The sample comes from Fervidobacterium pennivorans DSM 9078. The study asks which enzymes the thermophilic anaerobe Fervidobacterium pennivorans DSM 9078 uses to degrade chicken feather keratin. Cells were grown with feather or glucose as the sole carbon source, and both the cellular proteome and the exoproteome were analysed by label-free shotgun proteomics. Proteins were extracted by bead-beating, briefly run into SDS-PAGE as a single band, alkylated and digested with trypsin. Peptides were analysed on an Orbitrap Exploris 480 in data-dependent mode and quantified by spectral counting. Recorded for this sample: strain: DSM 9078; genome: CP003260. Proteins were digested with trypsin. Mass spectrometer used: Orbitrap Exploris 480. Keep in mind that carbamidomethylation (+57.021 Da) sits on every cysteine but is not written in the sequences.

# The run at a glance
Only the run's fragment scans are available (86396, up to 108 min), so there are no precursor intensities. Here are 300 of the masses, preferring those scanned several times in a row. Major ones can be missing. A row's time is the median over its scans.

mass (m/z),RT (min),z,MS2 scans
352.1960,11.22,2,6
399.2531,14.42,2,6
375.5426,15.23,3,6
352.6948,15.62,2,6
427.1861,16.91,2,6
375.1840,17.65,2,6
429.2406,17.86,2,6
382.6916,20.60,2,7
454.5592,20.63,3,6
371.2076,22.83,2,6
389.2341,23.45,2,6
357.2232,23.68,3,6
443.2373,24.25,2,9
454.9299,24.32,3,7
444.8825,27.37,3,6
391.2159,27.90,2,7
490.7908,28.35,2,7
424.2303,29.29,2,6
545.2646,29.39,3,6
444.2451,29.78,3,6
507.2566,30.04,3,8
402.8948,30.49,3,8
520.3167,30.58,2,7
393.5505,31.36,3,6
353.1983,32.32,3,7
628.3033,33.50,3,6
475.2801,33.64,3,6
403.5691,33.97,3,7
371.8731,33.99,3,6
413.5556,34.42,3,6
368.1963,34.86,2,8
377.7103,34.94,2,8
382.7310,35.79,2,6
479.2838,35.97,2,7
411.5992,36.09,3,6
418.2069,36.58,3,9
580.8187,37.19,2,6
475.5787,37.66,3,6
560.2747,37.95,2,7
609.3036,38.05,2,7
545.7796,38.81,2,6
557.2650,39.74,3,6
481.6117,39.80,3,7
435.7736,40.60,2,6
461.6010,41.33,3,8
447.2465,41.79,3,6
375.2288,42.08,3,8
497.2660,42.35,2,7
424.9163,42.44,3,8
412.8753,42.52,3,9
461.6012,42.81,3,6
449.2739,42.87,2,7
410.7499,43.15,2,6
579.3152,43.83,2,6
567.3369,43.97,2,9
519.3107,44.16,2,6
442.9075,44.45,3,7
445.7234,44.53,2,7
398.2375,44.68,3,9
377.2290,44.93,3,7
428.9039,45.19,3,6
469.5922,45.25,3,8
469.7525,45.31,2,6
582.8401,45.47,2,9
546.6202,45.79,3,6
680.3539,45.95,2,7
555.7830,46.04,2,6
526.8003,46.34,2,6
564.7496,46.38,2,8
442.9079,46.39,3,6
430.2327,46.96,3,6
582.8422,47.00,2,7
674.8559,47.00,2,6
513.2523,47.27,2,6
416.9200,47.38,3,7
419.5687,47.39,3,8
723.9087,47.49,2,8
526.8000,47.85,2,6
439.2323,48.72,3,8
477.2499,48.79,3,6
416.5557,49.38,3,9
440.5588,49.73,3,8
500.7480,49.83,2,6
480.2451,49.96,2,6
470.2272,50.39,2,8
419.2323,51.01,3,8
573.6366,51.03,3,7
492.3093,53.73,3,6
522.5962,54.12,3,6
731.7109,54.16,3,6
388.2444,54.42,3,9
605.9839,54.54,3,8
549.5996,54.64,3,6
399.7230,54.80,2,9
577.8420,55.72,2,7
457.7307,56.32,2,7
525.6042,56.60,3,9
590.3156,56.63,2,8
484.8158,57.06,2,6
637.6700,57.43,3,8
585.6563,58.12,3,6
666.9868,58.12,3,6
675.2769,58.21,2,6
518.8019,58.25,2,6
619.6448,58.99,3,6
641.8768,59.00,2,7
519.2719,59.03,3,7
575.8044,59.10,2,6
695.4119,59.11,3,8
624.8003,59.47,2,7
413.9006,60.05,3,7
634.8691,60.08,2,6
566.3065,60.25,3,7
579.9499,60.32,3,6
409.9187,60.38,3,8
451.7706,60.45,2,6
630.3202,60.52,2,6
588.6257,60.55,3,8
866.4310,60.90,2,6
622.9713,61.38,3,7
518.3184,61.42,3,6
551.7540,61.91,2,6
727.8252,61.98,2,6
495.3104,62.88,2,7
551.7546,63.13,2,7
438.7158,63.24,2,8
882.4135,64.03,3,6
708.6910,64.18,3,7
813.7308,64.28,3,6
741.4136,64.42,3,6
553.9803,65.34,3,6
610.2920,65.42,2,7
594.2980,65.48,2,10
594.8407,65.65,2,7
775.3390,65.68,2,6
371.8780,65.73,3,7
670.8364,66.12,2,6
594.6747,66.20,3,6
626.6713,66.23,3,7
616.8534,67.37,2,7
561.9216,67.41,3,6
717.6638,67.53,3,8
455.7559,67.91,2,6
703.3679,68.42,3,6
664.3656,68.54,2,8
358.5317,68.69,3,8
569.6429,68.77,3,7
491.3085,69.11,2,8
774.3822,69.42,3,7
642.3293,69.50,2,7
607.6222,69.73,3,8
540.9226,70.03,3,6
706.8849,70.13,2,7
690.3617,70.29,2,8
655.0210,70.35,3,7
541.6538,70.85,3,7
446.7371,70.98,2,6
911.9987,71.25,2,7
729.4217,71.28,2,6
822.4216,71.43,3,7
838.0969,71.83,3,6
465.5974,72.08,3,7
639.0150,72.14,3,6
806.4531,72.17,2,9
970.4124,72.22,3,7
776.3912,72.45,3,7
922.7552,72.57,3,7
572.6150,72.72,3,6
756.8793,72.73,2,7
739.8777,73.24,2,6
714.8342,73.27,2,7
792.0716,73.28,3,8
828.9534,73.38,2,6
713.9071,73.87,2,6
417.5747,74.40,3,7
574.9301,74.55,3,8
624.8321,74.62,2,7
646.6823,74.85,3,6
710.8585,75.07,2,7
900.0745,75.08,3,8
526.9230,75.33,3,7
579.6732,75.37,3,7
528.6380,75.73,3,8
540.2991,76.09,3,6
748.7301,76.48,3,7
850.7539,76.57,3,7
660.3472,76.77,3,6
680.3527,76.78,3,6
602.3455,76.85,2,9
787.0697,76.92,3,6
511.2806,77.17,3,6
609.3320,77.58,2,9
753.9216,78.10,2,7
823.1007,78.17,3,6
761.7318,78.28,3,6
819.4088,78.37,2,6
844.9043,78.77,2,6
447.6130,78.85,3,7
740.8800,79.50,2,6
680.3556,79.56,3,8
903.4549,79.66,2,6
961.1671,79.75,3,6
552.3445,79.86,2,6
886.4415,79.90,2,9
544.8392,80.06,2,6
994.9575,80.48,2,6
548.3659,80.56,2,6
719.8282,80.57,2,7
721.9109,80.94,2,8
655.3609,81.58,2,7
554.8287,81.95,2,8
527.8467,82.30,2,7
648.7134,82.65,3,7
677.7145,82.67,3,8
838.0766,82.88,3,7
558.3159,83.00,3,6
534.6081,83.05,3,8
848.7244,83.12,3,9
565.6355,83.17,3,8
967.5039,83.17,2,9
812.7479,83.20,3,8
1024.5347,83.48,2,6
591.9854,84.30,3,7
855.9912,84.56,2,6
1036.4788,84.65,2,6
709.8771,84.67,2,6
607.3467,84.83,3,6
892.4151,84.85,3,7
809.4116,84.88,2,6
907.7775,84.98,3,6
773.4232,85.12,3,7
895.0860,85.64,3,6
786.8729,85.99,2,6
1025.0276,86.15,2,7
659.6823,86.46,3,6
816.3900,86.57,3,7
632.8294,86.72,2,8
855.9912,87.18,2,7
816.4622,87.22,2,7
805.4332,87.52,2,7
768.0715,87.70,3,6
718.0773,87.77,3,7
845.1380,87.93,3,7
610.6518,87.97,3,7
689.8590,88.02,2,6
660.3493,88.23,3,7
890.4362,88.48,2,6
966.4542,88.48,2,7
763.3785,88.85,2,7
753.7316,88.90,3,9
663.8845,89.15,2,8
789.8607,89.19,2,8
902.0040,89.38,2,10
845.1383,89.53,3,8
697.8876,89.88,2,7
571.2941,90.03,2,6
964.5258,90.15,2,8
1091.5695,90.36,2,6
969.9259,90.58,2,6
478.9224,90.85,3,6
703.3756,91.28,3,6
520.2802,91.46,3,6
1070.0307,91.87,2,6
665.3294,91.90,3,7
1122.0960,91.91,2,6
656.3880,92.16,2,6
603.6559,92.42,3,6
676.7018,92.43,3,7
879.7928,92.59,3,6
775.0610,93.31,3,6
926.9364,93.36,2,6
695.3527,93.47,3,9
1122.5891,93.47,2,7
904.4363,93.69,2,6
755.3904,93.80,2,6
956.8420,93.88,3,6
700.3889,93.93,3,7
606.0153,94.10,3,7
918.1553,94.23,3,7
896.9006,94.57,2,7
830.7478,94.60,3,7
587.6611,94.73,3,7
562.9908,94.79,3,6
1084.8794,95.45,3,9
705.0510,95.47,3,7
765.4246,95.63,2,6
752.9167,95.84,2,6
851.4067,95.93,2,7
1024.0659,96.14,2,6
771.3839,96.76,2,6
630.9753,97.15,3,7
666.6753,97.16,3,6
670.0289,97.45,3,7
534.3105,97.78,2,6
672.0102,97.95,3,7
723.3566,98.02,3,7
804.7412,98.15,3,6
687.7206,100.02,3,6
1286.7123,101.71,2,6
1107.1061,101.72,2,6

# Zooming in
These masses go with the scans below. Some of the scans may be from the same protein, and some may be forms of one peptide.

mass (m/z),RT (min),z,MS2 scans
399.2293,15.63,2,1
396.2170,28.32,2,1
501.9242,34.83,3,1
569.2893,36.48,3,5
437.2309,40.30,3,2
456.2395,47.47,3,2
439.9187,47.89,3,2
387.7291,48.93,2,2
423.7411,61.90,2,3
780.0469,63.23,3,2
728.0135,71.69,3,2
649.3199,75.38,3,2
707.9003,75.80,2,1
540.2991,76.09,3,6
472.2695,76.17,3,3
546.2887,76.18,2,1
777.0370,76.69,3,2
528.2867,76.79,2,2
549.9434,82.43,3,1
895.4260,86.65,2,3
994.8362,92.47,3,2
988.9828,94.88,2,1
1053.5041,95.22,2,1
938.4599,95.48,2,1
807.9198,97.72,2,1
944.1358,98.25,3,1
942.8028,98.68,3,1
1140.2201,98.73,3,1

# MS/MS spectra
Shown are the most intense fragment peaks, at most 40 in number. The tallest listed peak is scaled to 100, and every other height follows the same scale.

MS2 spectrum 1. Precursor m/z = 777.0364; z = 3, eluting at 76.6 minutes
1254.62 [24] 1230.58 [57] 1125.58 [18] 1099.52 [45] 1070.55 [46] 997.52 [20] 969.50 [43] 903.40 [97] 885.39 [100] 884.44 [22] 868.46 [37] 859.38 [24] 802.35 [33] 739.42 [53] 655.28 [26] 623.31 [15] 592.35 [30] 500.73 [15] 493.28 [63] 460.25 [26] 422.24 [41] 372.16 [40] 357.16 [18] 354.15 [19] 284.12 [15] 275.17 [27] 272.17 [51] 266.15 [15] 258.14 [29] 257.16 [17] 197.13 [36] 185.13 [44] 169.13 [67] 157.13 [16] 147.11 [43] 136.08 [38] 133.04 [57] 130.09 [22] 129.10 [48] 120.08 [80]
Leading candidate: FSHPADFTPVCTTEFVAFQK
Estimated probability: 99%
Ion assignments: y1 = 147.11, y2 = 275.17, y3 = 422.24, y4 = 493.28, y5 = 592.35, y6 = 739.42, y7 = 868.46, y8 = 969.50, y9 = 1070.55, y10 = 1230.58, b3 = 372.16, b6 = 655.28, b7 = 802.35, b8 = 903.40, b9²⁺ = 500.73, b10 = 1099.52, y1-H2O = 129.10, y1-NH3 = 130.09, y2-H2O = 257.16, y2-NH3 = 258.14, b3-H2O = 354.15, b8-H2O = 885.39, int PV-CO = 169.13, int PV = 197.13, int PAD = 284.12, int PVC = 357.16, imm(F) = 120.08, imm(C(cam)) = 133.04

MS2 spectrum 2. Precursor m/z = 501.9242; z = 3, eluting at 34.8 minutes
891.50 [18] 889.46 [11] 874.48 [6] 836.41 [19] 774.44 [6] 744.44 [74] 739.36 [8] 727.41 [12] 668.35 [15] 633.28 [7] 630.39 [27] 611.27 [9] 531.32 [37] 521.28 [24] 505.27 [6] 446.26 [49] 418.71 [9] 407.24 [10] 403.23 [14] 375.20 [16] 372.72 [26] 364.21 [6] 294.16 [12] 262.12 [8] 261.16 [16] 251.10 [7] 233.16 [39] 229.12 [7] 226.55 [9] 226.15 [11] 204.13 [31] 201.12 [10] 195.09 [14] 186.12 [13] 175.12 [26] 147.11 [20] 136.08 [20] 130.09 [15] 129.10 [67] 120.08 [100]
Leading candidate: HGVINFPKDYEGK
Estimated probability: 99%
Ion assignments: y1 = 147.11, y2 = 204.13, y5 = 611.27, y6 = 739.36, y7 = 836.41, y7²⁺ = 418.71, b2 = 195.09, b3 = 294.16, b4 = 407.24, b5 = 521.28, b6 = 668.35, y1-H2O = 129.10, y1-NH3 = 130.09, y2-H2O = 186.12, int INF = 375.20, int PKDYE = 633.28, imm(F) = 120.08, imm(Y) = 136.08

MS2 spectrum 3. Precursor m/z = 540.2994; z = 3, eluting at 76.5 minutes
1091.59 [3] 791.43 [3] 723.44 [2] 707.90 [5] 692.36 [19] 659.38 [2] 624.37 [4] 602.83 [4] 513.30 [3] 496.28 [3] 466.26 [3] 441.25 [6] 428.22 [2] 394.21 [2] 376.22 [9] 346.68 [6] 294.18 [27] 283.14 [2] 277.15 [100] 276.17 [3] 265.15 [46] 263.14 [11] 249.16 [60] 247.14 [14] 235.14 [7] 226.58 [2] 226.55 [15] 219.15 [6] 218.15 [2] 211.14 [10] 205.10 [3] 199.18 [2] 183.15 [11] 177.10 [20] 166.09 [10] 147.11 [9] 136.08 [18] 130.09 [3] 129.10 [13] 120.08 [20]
Leading candidate: GFPLIGDKVPEFTAK
Estimated probability: 99%
Ion assignments: y1 = 147.11, y2 = 218.15, y4 = 466.26, y6 = 692.36, y6²⁺ = 346.68, y7 = 791.43, y11²⁺ = 602.83, y12²⁺ = 659.38, y13²⁺ = 707.90, b2 = 205.10, y1-H2O = 129.10, y1-NH3 = 130.09, a2 = 177.10, int PLIGD = 496.28, int PLIGDK = 624.37, imm(F) = 120.08

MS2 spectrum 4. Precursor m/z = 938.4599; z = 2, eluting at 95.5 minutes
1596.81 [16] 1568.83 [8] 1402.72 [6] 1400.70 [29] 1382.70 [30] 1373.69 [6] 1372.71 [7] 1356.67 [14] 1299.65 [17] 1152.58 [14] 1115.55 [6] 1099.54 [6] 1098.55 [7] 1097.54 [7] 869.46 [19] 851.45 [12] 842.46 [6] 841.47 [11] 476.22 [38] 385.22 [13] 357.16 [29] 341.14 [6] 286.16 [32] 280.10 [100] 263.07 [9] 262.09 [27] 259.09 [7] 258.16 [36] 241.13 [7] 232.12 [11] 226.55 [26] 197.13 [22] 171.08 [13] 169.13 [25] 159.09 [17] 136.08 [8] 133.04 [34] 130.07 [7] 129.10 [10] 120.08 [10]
Leading candidate: WVVLFSHPADFTPVCT
Estimated probability: 90%
Ion assignments: y2 = 280.10, y4 = 476.22, b2 = 286.16, b3 = 385.22, b7 = 869.46, b10 = 1152.58, b11 = 1299.65, b12 = 1400.70, b14 = 1596.81, y2-H2O = 262.09, b7-H2O = 851.45, b12-H2O = 1382.70, a2 = 258.16, a7 = 841.47, a12 = 1372.71, a14 = 1568.83, int PV-CO = 169.13, int PV = 197.13, int PVC = 357.16, imm(F) = 120.08, imm(C(cam)) = 133.04, imm(W) = 159.09

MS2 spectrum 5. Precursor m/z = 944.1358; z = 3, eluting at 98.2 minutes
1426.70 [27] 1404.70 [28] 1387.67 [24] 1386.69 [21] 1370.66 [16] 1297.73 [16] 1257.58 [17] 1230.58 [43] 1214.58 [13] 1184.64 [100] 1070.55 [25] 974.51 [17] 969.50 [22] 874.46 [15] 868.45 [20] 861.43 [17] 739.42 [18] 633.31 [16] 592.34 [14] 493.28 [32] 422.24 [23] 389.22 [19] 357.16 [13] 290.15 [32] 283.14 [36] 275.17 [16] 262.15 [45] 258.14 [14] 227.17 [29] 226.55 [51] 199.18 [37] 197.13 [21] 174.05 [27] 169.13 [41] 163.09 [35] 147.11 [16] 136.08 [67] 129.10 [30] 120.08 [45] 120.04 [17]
Against scan 1, the neutral mass is about 501.30 Da heavier. The peaks in common include scan 1's y2, y3, y4, y5, y7, y8, y9 and y10. Shifted by that mass: scan 1's b8 to 1404.70 (b12 here).
Leading candidate: W(kyn)VVLFSHPADFTPVCTTEFVAFQK
Estimated probability: 90%
Ion assignments: y1 = 147.11, y2 = 275.17, y3 = 422.24, y4 = 493.28, y5 = 592.34, y7 = 868.45, y8 = 969.50, y9 = 1070.55, y10 = 1230.58, y12 = 1426.70, b2 = 290.15, b3 = 389.22, b12 = 1404.70, y1-H2O = 129.10, y2-NH3 = 258.14, b12-H2O = 1386.69, a1 = 163.09, a2 = 262.15, int PV-CO = 169.13, int PV = 197.13, int PVC = 357.16, imm(F) = 120.08

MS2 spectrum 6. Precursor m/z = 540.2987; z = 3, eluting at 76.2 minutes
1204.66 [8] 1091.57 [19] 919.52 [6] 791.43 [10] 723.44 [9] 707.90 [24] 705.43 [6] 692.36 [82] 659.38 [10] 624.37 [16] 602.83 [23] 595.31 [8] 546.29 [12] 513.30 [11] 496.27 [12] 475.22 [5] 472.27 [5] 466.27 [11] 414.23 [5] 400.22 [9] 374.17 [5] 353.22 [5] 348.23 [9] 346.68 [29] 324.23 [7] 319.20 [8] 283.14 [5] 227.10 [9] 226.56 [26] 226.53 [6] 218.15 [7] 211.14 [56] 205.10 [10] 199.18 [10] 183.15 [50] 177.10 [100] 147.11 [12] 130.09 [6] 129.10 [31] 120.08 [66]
Same precursor as scan 3 and at about the same time. Recurring here: scan 3's y2, y4, y6, y6²⁺, y7, y11²⁺, y12²⁺ and y13²⁺.
Leading candidate: GFPLIGDKVPEFTAK
Estimated probability: 99%
Ion assignments: y1 = 147.11, y2 = 218.15, y3 = 319.20, y4 = 466.27, y5 = 595.31, y6 = 692.36, y6²⁺ = 346.68, y7 = 791.43, y8 = 919.52, y10 = 1091.57, y10²⁺ = 546.29, y11 = 1204.66, y11²⁺ = 602.83, y12²⁺ = 659.38, y13²⁺ = 707.90, y13³⁺ = 472.27, b2 = 205.10, y1-H2O = 129.10, y1-NH3 = 130.09, a2 = 177.10, int PL-CO = 183.15, int PL = 211.14, int PE = 227.10, int PLI = 324.23, int PEF = 374.17, int GDKV = 400.22, int IGDK = 414.23, int PEFT = 475.22, int PLIGD = 496.27, int PLIGDK = 624.37, imm(F) = 120.08

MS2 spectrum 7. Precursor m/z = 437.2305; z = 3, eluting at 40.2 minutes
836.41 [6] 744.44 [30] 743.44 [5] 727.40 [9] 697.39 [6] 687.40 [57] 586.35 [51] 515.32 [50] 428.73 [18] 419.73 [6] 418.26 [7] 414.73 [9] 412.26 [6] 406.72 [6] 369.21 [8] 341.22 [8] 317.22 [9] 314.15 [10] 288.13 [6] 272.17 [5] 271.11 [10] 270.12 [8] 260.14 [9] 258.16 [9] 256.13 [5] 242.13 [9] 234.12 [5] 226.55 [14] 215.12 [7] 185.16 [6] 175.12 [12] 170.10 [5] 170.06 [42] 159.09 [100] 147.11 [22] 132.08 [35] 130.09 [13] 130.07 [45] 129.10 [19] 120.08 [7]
Leading candidate: VINFPKDYEGK
Estimated probability: 50%
Ion assignments: y1 = 147.11, y7 = 836.41, y1-H2O = 129.10, y1-NH3 = 130.09, a2 = 185.16, imm(F) = 120.08

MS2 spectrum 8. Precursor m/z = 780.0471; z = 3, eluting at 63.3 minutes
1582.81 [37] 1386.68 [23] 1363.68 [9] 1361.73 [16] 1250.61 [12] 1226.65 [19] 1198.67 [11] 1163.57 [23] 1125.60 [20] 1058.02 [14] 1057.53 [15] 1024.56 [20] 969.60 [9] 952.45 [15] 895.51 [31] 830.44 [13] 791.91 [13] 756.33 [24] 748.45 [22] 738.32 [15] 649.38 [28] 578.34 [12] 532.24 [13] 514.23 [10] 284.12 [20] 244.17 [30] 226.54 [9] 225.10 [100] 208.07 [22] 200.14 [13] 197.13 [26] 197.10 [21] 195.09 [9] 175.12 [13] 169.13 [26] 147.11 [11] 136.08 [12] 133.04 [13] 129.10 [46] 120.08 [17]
Leading candidate: SHPADFTPVCTTEFVAFQKR
Estimated probability: 99%
Ion assignments: y1 = 175.12, y4 = 578.34, y5 = 649.38, y6 = 748.45, y7 = 895.51, y8 = 1024.56, y9 = 1125.60, y10 = 1226.65, y11 = 1386.68, y13 = 1582.81, y13²⁺ = 791.91, b2 = 225.10, b7 = 756.33, b9 = 952.45, b7-H2O = 738.32, a2 = 197.10, int PV-CO = 169.13, int PV = 197.13, int PAD = 284.12, int PADFT = 532.24, imm(F) = 120.08, imm(C(cam)) = 133.04

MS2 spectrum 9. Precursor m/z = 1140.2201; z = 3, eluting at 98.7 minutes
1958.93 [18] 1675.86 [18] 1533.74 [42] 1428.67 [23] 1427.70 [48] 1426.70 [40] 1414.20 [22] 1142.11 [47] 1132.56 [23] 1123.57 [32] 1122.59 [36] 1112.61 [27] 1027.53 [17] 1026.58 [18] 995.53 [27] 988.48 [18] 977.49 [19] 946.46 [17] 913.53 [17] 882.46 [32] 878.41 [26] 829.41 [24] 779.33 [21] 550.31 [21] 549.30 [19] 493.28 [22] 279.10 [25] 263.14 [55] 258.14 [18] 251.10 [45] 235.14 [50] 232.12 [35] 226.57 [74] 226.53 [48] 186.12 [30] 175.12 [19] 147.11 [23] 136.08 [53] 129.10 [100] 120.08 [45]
Relative to scan 5, the neutral mass is about 588.25 Da heavier. Recurring here: that scan's y1, y4 and y12. Shifted by that mass: scan 5's b2 to 878.41 (b7 here), b3 to 977.49 (b8 here).
Leading candidate: DYEGKWVVLFSHPADFTPVCTTEFVAFQK
Estimated probability: 90%
Ion assignments: y1 = 147.11, y4 = 493.28, y12 = 1426.70, b2 = 279.10, b6 = 779.33, b7 = 878.41, b8 = 977.49, b16²⁺ = 946.46, y1-H2O = 129.10, y2-NH3 = 258.14, y14-NH3²⁺ = 829.41, b17-NH3²⁺ = 988.48, a2 = 251.10, imm(F) = 120.08, imm(Y) = 136.08, y12 13C = 1427.70

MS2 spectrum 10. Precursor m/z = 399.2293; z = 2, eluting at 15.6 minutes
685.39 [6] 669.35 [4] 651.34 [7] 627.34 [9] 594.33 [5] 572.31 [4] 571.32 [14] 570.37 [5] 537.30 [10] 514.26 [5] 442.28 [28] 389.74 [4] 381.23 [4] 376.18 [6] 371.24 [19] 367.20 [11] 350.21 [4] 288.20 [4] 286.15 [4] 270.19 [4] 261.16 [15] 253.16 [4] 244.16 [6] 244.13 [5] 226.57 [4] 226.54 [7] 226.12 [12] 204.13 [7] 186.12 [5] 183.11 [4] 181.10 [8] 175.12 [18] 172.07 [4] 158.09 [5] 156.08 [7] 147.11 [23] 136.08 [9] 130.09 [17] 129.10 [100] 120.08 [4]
Leading candidate: LGFYIGK
Estimated probability: 30%
Ion assignments: y1 = 147.11, y2 = 204.13, y5 = 627.34, b5 = 594.33, b6 = 651.34, y1-H2O = 129.10, y1-NH3 = 130.09, y2-H2O = 186.12, imm(F) = 120.08, imm(Y) = 136.08

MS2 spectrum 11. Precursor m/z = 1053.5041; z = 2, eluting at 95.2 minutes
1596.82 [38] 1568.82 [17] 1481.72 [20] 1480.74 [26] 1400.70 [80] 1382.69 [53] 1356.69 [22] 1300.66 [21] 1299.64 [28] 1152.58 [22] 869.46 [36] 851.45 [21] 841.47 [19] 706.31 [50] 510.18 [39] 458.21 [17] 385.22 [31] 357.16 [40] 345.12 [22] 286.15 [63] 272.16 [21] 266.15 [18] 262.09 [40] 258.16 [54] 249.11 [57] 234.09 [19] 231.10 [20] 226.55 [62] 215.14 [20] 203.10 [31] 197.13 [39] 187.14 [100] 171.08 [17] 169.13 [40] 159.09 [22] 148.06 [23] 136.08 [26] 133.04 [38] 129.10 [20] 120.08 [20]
Against scan 4, the neutral mass is about 230.09 Da heavier. The peaks in common include scan 4's b2, b3, b7, b10, b11, b12 and b14. Shifted by that mass: scan 4's y2 to 510.18 (y4 here), y4 to 706.31 (y6 here).
Leading candidate: WVVLFSHPADFTPVCTTE
Estimated probability: 99%
Ion assignments: y1 = 148.06, y2 = 249.11, y4 = 510.18, y6 = 706.31, b2 = 286.15, b3 = 385.22, b7 = 869.46, b10 = 1152.58, b11 = 1299.64, b12 = 1400.70, b14 = 1596.82, y2-H2O = 231.10, b7-H2O = 851.45, b12-H2O = 1382.69, a2 = 258.16, a7 = 841.47, a14 = 1568.82, int PV-CO = 169.13, int PV = 197.13, int TT = 203.10, int CT-CO = 234.09, int CT = 262.09, int PVC = 357.16, int TPVC = 458.21, imm(F) = 120.08, imm(C(cam)) = 133.04, imm(W) = 159.09

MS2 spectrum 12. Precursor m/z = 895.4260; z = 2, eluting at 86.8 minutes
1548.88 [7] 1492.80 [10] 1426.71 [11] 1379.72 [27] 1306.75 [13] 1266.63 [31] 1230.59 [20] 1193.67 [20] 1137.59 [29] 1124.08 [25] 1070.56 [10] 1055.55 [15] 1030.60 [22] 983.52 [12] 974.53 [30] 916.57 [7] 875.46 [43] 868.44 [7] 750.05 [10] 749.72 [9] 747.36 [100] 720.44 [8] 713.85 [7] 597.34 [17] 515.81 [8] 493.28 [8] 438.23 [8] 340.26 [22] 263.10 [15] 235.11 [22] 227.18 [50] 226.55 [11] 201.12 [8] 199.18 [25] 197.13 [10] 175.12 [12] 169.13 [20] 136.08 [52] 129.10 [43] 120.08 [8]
Against scan 1, this peptide measures about 539.25 Da lighter. Shared peaks include scan 1's y4, y9 and y10. Moved by the same mass: scan 1's b7 to 263.10 (b2 here).
Leading candidate: DFTPVCTTEFVAFQK
Estimated probability: 85%
Ion assignments: y4 = 493.28, y9 = 1070.56, y10 = 1230.59, y12 = 1426.71, y12²⁺ = 713.85, b2 = 263.10, y1-H2O = 129.10, a2 = 235.11, imm(F) = 120.08

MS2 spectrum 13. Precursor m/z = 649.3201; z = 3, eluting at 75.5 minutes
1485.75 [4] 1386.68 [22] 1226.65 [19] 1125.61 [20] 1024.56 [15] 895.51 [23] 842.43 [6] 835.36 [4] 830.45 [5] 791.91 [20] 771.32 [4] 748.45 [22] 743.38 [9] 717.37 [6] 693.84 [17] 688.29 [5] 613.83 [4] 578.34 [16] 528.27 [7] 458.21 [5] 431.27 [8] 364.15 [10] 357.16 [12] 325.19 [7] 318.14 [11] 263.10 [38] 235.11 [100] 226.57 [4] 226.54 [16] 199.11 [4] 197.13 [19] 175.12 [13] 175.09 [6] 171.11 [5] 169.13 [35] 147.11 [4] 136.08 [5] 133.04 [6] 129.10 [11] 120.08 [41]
Relative to scan 12, the neutral mass is about 156.10 Da heavier. Recurring here: that scan's b2. Shifted by that mass, divided by the ion's charge: scan 12's y9 to 1226.65 (y10 here), y10 to 1386.68 (y11 here), y12²⁺ to 791.91 (y13²⁺ here).
Leading candidate: DFTPVCTTEFVAFQKR
Estimated probability: 99%
Ion assignments: y1 = 175.12, y3 = 431.27, y4 = 578.34, y5²⁺ = 325.19, y6 = 748.45, y7 = 895.51, y8 = 1024.56, y9 = 1125.61, y10 = 1226.65, y10²⁺ = 613.83, y11 = 1386.68, y11²⁺ = 693.84, y12 = 1485.75, y12²⁺ = 743.38, y13²⁺ = 791.91, y13³⁺ = 528.27, y14²⁺ = 842.43, b2 = 263.10, b3 = 364.15, a2 = 235.11, int PV-CO = 169.13, int VA = 171.11, int PV = 197.13, int TP = 199.11, int PVC = 357.16, int TPVC = 458.21, imm(F) = 120.08, imm(C(cam)) = 133.04

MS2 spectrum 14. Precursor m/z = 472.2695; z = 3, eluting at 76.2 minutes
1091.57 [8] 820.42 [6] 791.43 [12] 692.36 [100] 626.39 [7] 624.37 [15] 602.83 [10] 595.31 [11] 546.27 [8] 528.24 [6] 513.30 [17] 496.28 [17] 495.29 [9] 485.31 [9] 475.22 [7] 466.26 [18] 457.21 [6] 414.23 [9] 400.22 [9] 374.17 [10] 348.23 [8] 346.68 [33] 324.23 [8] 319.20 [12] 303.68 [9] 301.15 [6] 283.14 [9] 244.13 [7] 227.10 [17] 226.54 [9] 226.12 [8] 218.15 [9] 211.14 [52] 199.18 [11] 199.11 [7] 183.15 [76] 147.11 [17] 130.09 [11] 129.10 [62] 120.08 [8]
Against scan 6, the neutral mass is about 204.09 Da lighter. The peaks in common include that scan's y3, y4, y5, y6, y6²⁺, y7, y10 and y11²⁺.
Leading candidate: PLIGDKVPEFTAK
Estimated probability: 99%
Ion assignments: y1 = 147.11, y2 = 218.15, y3 = 319.20, y4 = 466.26, y5 = 595.31, y6 = 692.36, y6²⁺ = 346.68, y7 = 791.43, y10 = 1091.57, y11²⁺ = 602.83, b2 = 211.14, b3 = 324.23, b5 = 496.28, b6 = 624.37, y1-H2O = 129.10, y1-NH3 = 130.09, b6-H2O²⁺ = 303.68, a2 = 183.15, int PE-CO = 199.11, int PE = 227.10, int DK = 244.13, int GDK = 301.15, int PEF = 374.17, int GDKV = 400.22, int IGDK = 414.23, int PEFT = 475.22, imm(F) = 120.08

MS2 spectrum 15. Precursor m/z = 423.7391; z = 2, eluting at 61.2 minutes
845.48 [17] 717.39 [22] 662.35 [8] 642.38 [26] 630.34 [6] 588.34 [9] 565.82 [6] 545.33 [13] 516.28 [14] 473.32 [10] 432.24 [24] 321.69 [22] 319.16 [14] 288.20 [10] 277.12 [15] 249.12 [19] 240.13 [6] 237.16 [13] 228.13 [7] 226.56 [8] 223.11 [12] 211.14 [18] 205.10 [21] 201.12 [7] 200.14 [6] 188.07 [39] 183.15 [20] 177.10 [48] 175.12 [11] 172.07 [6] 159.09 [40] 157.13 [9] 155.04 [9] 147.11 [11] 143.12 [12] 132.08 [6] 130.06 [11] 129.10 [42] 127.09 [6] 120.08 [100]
Relative to scan 6, the neutral mass is about 772.41 Da lighter. Recurring here: scan 6's b2 and y1. Shifted by that mass, divided by the ion's charge: scan 6's y10 to 319.16 (y3 here), y11 to 432.24 (y4 here), y13²⁺ to 321.69 (y6²⁺ here).
Leading candidate: GFPLIGDK
Estimated probability: 99%
Ion assignments: y1 = 147.11, y3 = 319.16, y4 = 432.24, y5 = 545.33, y6 = 642.38, y6²⁺ = 321.69, b2 = 205.10, y1-H2O = 129.10, a2 = 177.10, imm(F) = 120.08

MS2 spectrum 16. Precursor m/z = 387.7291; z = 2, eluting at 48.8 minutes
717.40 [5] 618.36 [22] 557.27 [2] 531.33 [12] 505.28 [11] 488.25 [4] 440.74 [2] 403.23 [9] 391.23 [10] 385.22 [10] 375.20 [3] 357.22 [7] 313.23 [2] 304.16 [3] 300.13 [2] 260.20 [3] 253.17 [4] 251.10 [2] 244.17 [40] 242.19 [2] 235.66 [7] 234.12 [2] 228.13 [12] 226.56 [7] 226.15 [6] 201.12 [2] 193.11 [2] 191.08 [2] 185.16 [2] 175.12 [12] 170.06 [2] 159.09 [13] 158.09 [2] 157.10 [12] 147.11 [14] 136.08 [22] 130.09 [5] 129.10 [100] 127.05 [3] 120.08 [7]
Leading candidate: GVINFPK
Estimated probability: 99%
Ion assignments: y1 = 147.11, y2 = 244.17, y3 = 391.23, y4 = 505.28, y5 = 618.36, b2 = 157.10, y1-NH3 = 130.09, y2-H2O = 226.15, y4-NH3 = 488.25, a2 = 129.10, a3 = 242.19, int IN = 228.13, int INF = 375.20, imm(F) = 120.08

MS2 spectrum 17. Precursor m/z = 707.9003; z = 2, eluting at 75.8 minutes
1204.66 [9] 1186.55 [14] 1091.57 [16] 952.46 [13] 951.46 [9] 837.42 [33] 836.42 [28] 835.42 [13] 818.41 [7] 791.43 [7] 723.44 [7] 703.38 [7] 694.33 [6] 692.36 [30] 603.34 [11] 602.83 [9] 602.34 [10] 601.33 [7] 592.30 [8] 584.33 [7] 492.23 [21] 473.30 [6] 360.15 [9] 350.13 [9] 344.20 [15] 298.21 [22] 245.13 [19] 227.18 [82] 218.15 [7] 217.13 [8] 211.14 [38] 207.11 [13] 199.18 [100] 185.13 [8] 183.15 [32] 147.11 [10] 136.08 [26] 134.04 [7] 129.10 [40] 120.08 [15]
Same neutral mass as scan 14, at another charge and at about the same time. Shared peaks include that scan's b2, y1, y2, y6, y7, y10 and y11²⁺.
Leading candidate: PLIGDKVPEFTAK
Estimated probability: 99%
Ion assignments: y1 = 147.11, y2 = 218.15, y6 = 692.36, y7 = 791.43, y10 = 1091.57, y11 = 1204.66, y11²⁺ = 602.83, b2 = 211.14, b7 = 723.44, y1-H2O = 129.10, a2 = 183.15, imm(F) = 120.08, y11²⁺ 13C = 603.34

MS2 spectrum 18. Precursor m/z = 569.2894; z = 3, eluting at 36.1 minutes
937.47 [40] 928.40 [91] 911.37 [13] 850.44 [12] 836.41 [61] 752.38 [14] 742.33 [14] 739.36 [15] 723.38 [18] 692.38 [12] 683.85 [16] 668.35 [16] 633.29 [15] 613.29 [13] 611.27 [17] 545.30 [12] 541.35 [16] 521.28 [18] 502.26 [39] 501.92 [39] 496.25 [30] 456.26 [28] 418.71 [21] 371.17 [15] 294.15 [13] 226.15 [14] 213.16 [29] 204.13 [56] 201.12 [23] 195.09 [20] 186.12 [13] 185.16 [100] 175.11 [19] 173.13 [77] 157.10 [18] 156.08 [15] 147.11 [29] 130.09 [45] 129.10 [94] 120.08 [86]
Against scan 2, this peptide measures about 202.10 Da heavier. Shared peaks include scan 2's y1, y2, y5, y6, y7 and y7²⁺. Shifted by that mass: that scan's b3 to 496.25 (b5 here), b5 to 723.38 (b7 here).
Leading candidate: TTHGVINFPKDYEGK
Estimated probability: 99%
Ion assignments: y1 = 147.11, y2 = 204.13, y5 = 611.27, y6 = 739.36, y7 = 836.41, y7²⁺ = 418.71, y12²⁺ = 683.85, y13²⁺ = 752.38, y13³⁺ = 501.92, b5 = 496.25, b7 = 723.38, y1-H2O = 129.10, y1-NH3 = 130.09, y2-H2O = 186.12, a2 = 175.11, int HGV = 294.15, int PKDYE = 633.29, imm(F) = 120.08, y13³⁺ 13C = 502.26
Likely co-fragmented peptide: SLSGTFGQNVK, charge 2, m/z 569.30; its peaks: b2 = 201.12, y5 = 545.30, y6 = 692.38, y8 = 850.44, y9 = 937.47

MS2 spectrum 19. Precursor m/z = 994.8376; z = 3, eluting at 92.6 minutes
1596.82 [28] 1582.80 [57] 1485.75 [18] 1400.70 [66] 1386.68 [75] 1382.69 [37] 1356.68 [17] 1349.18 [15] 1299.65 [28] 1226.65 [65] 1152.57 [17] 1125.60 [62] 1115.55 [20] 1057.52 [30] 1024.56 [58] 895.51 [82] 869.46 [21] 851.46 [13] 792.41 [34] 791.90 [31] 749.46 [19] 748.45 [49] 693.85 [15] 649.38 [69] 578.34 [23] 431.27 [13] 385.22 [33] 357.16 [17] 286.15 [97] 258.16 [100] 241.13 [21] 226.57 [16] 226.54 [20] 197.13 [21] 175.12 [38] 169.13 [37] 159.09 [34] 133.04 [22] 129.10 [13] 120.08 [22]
Against scan 8, the neutral mass is about 644.37 Da heavier. Recurring here: that scan's y6, y7, y8, y9, y10, y11, y13 and y13²⁺. Shifted by that mass: that scan's b2 to 869.46 (b7 here), b7 to 1400.70 (b12 here), b9 to 1596.82 (b14 here).
Leading candidate: WVVLFSHPADFTPVCTTEFVAFQKR
Estimated probability: 99%
Ion assignments: y1 = 175.12, y3 = 431.27, y4 = 578.34, y5 = 649.38, y6 = 748.45, y7 = 895.51, y8 = 1024.56, y9 = 1125.60, y10 = 1226.65, y11 = 1386.68, y11²⁺ = 693.85, y12 = 1485.75, y13 = 1582.80, y13²⁺ = 791.90, y18²⁺ = 1057.52, y23²⁺ = 1349.18, b2 = 286.15, b3 = 385.22, b7 = 869.46, b11 = 1299.65, b12 = 1400.70, b14 = 1596.82, b7-H2O = 851.46, b12-H2O = 1382.69, a2 = 258.16, int PV-CO = 169.13, int PV = 197.13, int PVC = 357.16, imm(F) = 120.08, imm(C(cam)) = 133.04, imm(W) = 159.09, y13²⁺ 13C = 792.41

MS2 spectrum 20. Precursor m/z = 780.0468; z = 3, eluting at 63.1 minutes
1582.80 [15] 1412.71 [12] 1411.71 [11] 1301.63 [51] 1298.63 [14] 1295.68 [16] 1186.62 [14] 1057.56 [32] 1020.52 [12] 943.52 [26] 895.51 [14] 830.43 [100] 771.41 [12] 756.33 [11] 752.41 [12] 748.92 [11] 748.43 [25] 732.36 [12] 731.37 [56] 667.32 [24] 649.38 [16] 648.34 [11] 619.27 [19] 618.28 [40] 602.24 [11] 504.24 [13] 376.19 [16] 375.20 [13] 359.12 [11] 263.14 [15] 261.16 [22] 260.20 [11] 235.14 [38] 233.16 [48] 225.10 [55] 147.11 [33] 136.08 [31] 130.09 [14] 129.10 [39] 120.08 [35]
The same precursor as scan 8 and at about the same time. The peaks in common include that scan's b2, b7, y5, y7 and y13.
Leading candidate: SHPADFTPVCTTEFVAFQKR
Estimated probability: 60%
Ion assignments: y5 = 649.38, y7 = 895.51, y13 = 1582.80, b2 = 225.10, b7 = 756.33, imm(F) = 120.08

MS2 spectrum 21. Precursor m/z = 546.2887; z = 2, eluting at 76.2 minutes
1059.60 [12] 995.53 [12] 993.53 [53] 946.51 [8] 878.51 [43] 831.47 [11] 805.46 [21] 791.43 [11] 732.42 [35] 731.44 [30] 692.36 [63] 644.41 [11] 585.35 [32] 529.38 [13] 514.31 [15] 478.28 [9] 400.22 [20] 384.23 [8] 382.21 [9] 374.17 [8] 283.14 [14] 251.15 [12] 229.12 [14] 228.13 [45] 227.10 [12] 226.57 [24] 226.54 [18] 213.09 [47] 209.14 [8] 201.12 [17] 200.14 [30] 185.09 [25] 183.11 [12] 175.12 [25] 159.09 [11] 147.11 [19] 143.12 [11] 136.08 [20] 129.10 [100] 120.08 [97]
Against scan 17, the neutral mass is about 323.22 Da lighter. The peaks in common include scan 17's y1, y6 and y7. Moved by the same mass: that scan's b7 to 400.22 (b4 here).
Leading candidate: GDKVPEFTAK
Estimated probability: 75%
Ion assignments: y1 = 147.11, y6 = 692.36, y7 = 791.43, b4 = 400.22, y1-H2O = 129.10, y2-H2O = 200.14, y2-NH3 = 201.12, b3-H2O = 283.14, b4-H2O = 382.21, int PEF = 374.17, imm(F) = 120.08

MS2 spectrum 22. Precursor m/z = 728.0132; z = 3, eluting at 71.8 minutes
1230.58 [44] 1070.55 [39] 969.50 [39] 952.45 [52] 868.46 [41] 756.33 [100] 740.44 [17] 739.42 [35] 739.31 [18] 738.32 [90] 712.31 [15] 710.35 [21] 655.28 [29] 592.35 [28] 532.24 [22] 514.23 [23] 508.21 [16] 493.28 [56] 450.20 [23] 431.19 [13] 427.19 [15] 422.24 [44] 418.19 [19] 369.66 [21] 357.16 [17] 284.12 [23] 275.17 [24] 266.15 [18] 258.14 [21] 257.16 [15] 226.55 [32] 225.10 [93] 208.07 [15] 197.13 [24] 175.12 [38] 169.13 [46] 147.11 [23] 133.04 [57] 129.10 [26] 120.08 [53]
Compared with scan 1, the neutral mass is about 147.07 Da lighter. Shared peaks include that scan's y3, y4, y5, y6, y7, y8, y9 and y10. Shifted by that mass, divided by the ion's charge: that scan's b3 to 225.10 (b2 here), b6 to 508.21 (b5 here), b7 to 655.28 (b6 here), b8 to 756.33 (b7 here), b9²⁺ to 427.19 (b8²⁺ here).
Leading candidate: SHPADFTPVCTTEFVAFQK
Estimated probability: 99%
Ion assignments: y1 = 147.11, y2 = 275.17, y3 = 422.24, y4 = 493.28, y5 = 592.35, y6 = 739.42, y7 = 868.46, y8 = 969.50, y9 = 1070.55, y10 = 1230.58, b2 = 225.10, b5 = 508.21, b6 = 655.28, b7 = 756.33, b8²⁺ = 427.19, b9 = 952.45, y1-H2O = 129.10, y2-H2O = 257.16, y2-NH3 = 258.14, b7-H2O = 738.32, b7-H2O²⁺ = 369.66, b8-H2O²⁺ = 418.19, int PV-CO = 169.13, int PV = 197.13, int PAD = 284.12, int PVC = 357.16, int PADF = 431.19, int PADFT = 532.24, imm(F) = 120.08, imm(C(cam)) = 133.04

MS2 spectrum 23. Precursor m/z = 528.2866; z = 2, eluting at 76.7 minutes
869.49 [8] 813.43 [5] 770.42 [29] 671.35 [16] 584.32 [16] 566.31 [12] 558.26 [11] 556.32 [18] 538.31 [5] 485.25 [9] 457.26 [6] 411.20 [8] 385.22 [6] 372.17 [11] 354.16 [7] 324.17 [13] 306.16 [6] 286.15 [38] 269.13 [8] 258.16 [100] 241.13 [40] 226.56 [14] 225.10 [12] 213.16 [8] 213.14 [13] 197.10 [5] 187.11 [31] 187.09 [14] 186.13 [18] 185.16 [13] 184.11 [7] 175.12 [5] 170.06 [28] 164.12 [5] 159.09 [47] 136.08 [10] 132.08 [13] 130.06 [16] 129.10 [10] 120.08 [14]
Leading candidate: WVVLFSHPA
Estimated probability: 99%
Ion assignments: y2 = 187.11, y3 = 324.17, y4 = 411.20, y5 = 558.26, y6 = 671.35, y7 = 770.42, y8 = 869.49, b2 = 286.15, b3 = 385.22, y3-H2O = 306.16, a2 = 258.16, int VL-CO = 185.16, int SH-CO = 197.10, int VL = 213.16, int SH = 225.10, int FSH-H2O = 354.16, int FSH = 372.17, int LFSH = 485.25, imm(F) = 120.08, imm(W) = 159.09

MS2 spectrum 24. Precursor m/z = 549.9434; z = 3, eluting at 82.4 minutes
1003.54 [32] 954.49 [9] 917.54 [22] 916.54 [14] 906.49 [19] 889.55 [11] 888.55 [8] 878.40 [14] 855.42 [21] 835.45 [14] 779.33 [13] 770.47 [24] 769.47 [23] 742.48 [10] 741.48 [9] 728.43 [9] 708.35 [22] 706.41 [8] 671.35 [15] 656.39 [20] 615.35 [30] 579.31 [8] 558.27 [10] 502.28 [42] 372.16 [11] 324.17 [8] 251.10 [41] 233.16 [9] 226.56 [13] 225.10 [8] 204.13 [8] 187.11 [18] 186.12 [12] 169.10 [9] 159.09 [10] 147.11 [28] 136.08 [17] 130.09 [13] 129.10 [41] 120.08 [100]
Relative to scan 23, this peptide measures about 592.25 Da heavier. The peaks in common include scan 23's y2, y3, y5 and y6. Shifted by that mass: scan 23's b2 to 878.40 (b7 here).
Leading candidate: DYEGKWVVLFSHPA
Estimated probability: 90%
Ion assignments: y2 = 187.11, y3 = 324.17, y5 = 558.27, y6 = 671.35, b6 = 779.33, b7 = 878.40, y2-H2O = 169.10, a2 = 251.10, int FSH = 372.16, imm(F) = 120.08, imm(Y) = 136.08, imm(W) = 159.09

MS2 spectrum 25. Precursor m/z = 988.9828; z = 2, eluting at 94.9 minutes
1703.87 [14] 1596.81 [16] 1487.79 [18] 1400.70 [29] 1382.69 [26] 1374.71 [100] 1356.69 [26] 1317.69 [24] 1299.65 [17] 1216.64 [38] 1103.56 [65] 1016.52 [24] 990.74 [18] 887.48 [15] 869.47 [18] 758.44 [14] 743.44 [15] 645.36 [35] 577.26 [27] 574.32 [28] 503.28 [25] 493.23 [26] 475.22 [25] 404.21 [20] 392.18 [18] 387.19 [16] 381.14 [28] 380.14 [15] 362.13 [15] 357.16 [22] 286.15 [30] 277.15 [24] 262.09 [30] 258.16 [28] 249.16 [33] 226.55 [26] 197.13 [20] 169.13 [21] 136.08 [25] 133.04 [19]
Relative to scan 4, this peptide measures about 101.05 Da heavier. Shared peaks include that scan's b2, b7, b11, b12 and b14. Shifted by that mass: scan 4's y2 to 381.14 (y3 here), y4 to 577.26 (y5 here).
Leading candidate: WVVLFSHPADFTPVCTT
Estimated probability: 80%
Ion assignments: y3 = 381.14, y5 = 577.26, b2 = 286.15, b7 = 869.47, b11 = 1299.65, b12 = 1400.70, b14 = 1596.81, b12-H2O = 1382.69, a2 = 258.16, int PVC = 357.16, imm(C(cam)) = 133.04

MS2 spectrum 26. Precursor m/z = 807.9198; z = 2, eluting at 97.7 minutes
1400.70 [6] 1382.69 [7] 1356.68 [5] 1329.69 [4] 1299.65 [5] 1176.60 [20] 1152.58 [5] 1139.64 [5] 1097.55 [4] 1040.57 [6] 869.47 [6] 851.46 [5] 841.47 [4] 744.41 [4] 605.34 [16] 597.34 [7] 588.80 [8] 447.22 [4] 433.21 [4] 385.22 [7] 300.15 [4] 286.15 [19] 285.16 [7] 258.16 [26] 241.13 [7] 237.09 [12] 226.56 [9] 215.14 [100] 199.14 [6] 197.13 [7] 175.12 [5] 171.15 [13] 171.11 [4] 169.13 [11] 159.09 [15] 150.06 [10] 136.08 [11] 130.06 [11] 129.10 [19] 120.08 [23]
Relative to scan 4, this peptide measures about 261.08 Da lighter. Shared peaks include that scan's b2, b3, b7, b10, b11 and b12. Moved by the same mass: that scan's y4 to 215.14 (y2 here).
Leading candidate: WVVLFSHPADFTPV
Estimated probability: 90%
Ion assignments: y2 = 215.14, y12 = 1329.69, b2 = 286.15, b3 = 385.22, b7 = 869.47, b10 = 1152.58, b11 = 1299.65, b12 = 1400.70, y2-H2O = 197.13, y8-H2O²⁺ = 433.21, b7-H2O = 851.46, b12-H2O = 1382.69, a2 = 258.16, a7 = 841.47, int VV-CO = 171.15, int VV = 199.14, imm(F) = 120.08, imm(W) = 159.09

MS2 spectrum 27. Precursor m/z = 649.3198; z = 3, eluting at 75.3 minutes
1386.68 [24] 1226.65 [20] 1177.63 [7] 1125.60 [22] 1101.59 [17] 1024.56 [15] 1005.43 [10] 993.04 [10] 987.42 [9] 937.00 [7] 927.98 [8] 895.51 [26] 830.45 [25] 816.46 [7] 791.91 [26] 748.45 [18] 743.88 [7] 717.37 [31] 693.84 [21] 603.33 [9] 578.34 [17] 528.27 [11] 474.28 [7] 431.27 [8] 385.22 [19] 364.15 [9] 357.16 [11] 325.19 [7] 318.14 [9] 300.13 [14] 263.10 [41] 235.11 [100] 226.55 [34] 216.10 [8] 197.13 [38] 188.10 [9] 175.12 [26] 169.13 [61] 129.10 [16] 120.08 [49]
The same precursor as scan 13 and at about the same time. Recurring here: that scan's y7, y8, y9, y10, y11, y11²⁺, y13²⁺ and y13³⁺.
Leading candidate: DFTPVCTTEFVAFQKR
Estimated probability: 99%
Ion assignments: y1 = 175.12, y3 = 431.27, y4 = 578.34, y5²⁺ = 325.19, y6 = 748.45, y7 = 895.51, y8 = 1024.56, y9 = 1125.60, y10 = 1226.65, y11 = 1386.68, y11²⁺ = 693.84, y13²⁺ = 791.91, y13³⁺ = 528.27, b2 = 263.10, b3 = 364.15, a2 = 235.11, int PV-CO = 169.13, int PV = 197.13, int PVC = 357.16, imm(F) = 120.08

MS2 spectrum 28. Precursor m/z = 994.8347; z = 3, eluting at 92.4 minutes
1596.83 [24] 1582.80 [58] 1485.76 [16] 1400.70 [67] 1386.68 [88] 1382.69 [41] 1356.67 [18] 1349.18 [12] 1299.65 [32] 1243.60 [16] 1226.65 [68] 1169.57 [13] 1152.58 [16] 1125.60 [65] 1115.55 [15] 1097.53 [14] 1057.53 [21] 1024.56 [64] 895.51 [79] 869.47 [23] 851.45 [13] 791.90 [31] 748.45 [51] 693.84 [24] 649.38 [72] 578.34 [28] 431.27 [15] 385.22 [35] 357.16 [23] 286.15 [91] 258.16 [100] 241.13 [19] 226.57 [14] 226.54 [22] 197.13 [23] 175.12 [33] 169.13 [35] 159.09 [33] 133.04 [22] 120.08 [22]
The same precursor as scan 19 and at about the same time. Shared peaks include scan 19's y10, y11, y11²⁺, y12, y13, y13²⁺, y18²⁺ and y23²⁺.
Leading candidate: WVVLFSHPADFTPVCTTEFVAFQKR
Estimated probability: 99%
Ion assignments: y1 = 175.12, y3 = 431.27, y4 = 578.34, y5 = 649.38, y6 = 748.45, y7 = 895.51, y8 = 1024.56, y9 = 1125.60, y10 = 1226.65, y11 = 1386.68, y11²⁺ = 693.84, y12 = 1485.76, y13 = 1582.80, y13²⁺ = 791.90, y18²⁺ = 1057.53, y20²⁺ = 1169.57, y23²⁺ = 1349.18, b2 = 286.15, b3 = 385.22, b7 = 869.47, b10 = 1152.58, b11 = 1299.65, b12 = 1400.70, b14 = 1596.83, b7-H2O = 851.45, b12-H2O = 1382.69, a2 = 258.16, int PV-CO = 169.13, int PV = 197.13, int PVC = 357.16, imm(F) = 120.08, imm(C(cam)) = 133.04, imm(W) = 159.09

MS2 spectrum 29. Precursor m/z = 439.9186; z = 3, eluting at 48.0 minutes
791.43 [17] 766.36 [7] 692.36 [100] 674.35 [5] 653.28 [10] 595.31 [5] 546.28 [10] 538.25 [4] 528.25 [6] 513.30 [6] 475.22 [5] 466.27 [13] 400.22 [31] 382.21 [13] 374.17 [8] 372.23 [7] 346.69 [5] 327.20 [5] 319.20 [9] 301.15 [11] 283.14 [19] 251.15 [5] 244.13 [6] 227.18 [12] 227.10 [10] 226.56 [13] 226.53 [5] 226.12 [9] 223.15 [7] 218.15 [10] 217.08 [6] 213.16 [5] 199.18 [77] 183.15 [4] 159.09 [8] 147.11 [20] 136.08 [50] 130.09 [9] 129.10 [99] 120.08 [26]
Compared with scan 17, this peptide measures about 97.05 Da lighter. The peaks in common include that scan's y1, y2, y6 and y7.
Leading candidate: LIGDKVPEFTAK
Estimated probability: 99%
Ion assignments: y1 = 147.11, y2 = 218.15, y3 = 319.20, y4 = 466.27, y5 = 595.31, y6 = 692.36, y6²⁺ = 346.69, y7 = 791.43, b2 = 227.18, y1-H2O = 129.10, y1-NH3 = 130.09, y6-H2O = 674.35, a2 = 199.18, int PE = 227.10, int DK = 244.13, int GDK = 301.15, int PEF = 374.17, int GDKV = 400.22, int PEFT = 475.22, imm(F) = 120.08

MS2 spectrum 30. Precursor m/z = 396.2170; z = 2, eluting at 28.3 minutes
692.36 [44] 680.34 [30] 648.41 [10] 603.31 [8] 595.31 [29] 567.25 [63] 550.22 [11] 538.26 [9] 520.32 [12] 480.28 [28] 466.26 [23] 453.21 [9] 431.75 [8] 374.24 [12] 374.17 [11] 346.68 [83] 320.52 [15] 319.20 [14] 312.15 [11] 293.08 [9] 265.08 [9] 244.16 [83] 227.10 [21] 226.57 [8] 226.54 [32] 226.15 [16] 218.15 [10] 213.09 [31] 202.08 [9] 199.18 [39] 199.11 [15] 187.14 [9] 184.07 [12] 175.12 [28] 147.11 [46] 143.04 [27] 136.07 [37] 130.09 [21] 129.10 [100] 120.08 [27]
Relative to scan 29, this peptide measures about 526.31 Da lighter. The peaks in common include that scan's y1, y2, y3, y4, y5, y6 and y6²⁺.
Leading candidate: VPEFTAK
Estimated probability: 99%
Ion assignments: y1 = 147.11, y2 = 218.15, y3 = 319.20, y4 = 466.26, y5 = 595.31, y6 = 692.36, y6²⁺ = 346.68, y1-H2O = 129.10, y1-NH3 = 130.09, int PEF = 374.17, imm(F) = 120.08

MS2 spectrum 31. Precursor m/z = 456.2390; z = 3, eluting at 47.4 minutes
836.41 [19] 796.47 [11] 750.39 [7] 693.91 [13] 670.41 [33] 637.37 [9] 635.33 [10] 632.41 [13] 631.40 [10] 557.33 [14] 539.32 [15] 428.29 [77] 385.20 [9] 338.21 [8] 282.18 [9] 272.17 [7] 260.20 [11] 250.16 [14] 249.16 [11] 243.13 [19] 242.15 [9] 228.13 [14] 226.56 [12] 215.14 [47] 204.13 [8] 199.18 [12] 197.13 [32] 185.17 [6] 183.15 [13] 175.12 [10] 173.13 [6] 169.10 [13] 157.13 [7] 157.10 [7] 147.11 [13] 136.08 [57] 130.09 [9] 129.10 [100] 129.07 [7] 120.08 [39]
Relative to scan 2, this peptide measures about 137.06 Da lighter. Recurring here: that scan's y1, y2 and y7. Shifted by that mass: that scan's b3 to 157.10 (b2 here).
Leading candidate: GVINFPKDYEGK
Estimated probability: 65%
Ion assignments: y1 = 147.11, y2 = 204.13, y7 = 836.41, b2 = 157.10, y1-NH3 = 130.09, a2 = 129.10, imm(F) = 120.08, imm(Y) = 136.08

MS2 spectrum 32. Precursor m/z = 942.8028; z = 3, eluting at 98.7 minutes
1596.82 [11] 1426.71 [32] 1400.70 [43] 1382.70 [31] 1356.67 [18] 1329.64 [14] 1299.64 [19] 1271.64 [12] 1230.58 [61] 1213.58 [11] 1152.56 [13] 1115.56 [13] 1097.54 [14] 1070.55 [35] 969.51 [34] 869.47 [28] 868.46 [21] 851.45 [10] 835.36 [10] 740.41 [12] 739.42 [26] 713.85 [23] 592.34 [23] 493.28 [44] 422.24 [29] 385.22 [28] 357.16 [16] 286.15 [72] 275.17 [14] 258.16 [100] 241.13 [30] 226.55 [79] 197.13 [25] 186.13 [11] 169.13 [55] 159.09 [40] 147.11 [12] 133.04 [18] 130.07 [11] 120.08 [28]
Against scan 5, the neutral mass is about 4.00 Da lighter. Recurring here: scan 5's y3, y4, y5, y7, y8, y9, y10 and y12. Moved by the same mass: scan 5's b2 to 286.15, b3 to 385.22, b12 to 1400.70.
Leading candidate: WVVLFSHPADFTPVCTTEFVAFQK
Estimated probability: 99%
Ion assignments: y1 = 147.11, y2 = 275.17, y3 = 422.24, y4 = 493.28, y5 = 592.34, y6 = 739.42, y7 = 868.46, y8 = 969.51, y9 = 1070.55, y10 = 1230.58, y11 = 1329.64, y12 = 1426.71, y12²⁺ = 713.85, b2 = 286.15, b3 = 385.22, b7 = 869.47, b11 = 1299.64, b12 = 1400.70, b14 = 1596.82, b7-H2O = 851.45, b12-H2O = 1382.70, a2 = 258.16, int PV-CO = 169.13, int PV = 197.13, int PVC = 357.16, imm(F) = 120.08, imm(C(cam)) = 133.04, imm(W) = 159.09

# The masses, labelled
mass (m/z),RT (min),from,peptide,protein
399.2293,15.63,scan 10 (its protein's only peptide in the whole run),LGFYIGK (only a guess),"Uncharacterized protein (A0A7V4KFC4), if the peptide is right (rests on one peptide)"
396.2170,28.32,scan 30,VPEFTAK,Peroxiredoxin (H9UEB5)
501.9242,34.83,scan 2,HGVINFPKDYEGK,Peroxiredoxin (H9UEB5)
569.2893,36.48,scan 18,TTHGVINFPKDYEGK,Peroxiredoxin (H9UEB5)
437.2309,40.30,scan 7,VINFPKDYEGK (uncertain),"Peroxiredoxin (H9UEB5), if the peptide is right"
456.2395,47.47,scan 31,GVINFPKDYEGK (uncertain),"Peroxiredoxin (H9UEB5), if the peptide is right"
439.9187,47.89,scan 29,LIGDKVPEFTAK,Peroxiredoxin (H9UEB5)
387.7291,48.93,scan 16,GVINFPK,Peroxiredoxin (H9UEB5)
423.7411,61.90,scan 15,GFPLIGDK,Peroxiredoxin (H9UEB5)
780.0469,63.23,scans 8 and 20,SHPADFTPVCTTEFVAFQKR,Peroxiredoxin (H9UEB5)
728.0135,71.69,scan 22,SHPADFTPVCTTEFVAFQK,Peroxiredoxin (H9UEB5)
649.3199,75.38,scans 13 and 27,DFTPVCTTEFVAFQKR,Peroxiredoxin (H9UEB5)
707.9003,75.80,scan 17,PLIGDKVPEFTAK,Peroxiredoxin (H9UEB5)
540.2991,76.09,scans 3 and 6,GFPLIGDKVPEFTAK,Peroxiredoxin (H9UEB5)
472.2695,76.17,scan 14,PLIGDKVPEFTAK,Peroxiredoxin (H9UEB5)
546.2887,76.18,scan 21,GDKVPEFTAK (uncertain),"Peroxiredoxin (H9UEB5), if the peptide is right"
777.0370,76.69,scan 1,FSHPADFTPVCTTEFVAFQK,Peroxiredoxin (H9UEB5)
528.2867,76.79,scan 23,WVVLFSHPA,Peroxiredoxin (H9UEB5)
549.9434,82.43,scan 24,DYEGKWVVLFSHPA,Peroxiredoxin (H9UEB5)
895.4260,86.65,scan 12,DFTPVCTTEFVAFQK,Peroxiredoxin (H9UEB5)
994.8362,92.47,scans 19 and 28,WVVLFSHPADFTPVCTTEFVAFQKR,Peroxiredoxin (H9UEB5)
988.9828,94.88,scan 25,WVVLFSHPADFTPVCTT (uncertain),"Peroxiredoxin (H9UEB5), if the peptide is right"
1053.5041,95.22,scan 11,WVVLFSHPADFTPVCTTE,Peroxiredoxin (H9UEB5)
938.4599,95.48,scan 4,WVVLFSHPADFTPVCT,Peroxiredoxin (H9UEB5)
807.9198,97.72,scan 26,WVVLFSHPADFTPV,Peroxiredoxin (H9UEB5)
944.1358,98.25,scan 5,W(kyn)VVLFSHPADFTPVCTTEFVAFQK,Peroxiredoxin (H9UEB5)
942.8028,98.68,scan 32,WVVLFSHPADFTPVCTTEFVAFQK,Peroxiredoxin (H9UEB5)
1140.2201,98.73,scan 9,DYEGKWVVLFSHPADFTPVCTTEFVAFQK,Peroxiredoxin (H9UEB5)

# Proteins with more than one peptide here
- Scans 1, 2, 3, 4, 5, 6, 8, 9, 11, 12, 13, 14, 15, 16, 17, 18, 19, 22, 23, 24, 26, 27, 28, 29, 30 and 32: 21 peptides of Peroxiredoxin (Ferpe_1805, H9UEB5). These scans cover residues 2-56 of its 212 residues. Scans 7, 20, 21, 25 and 31 may belong here too.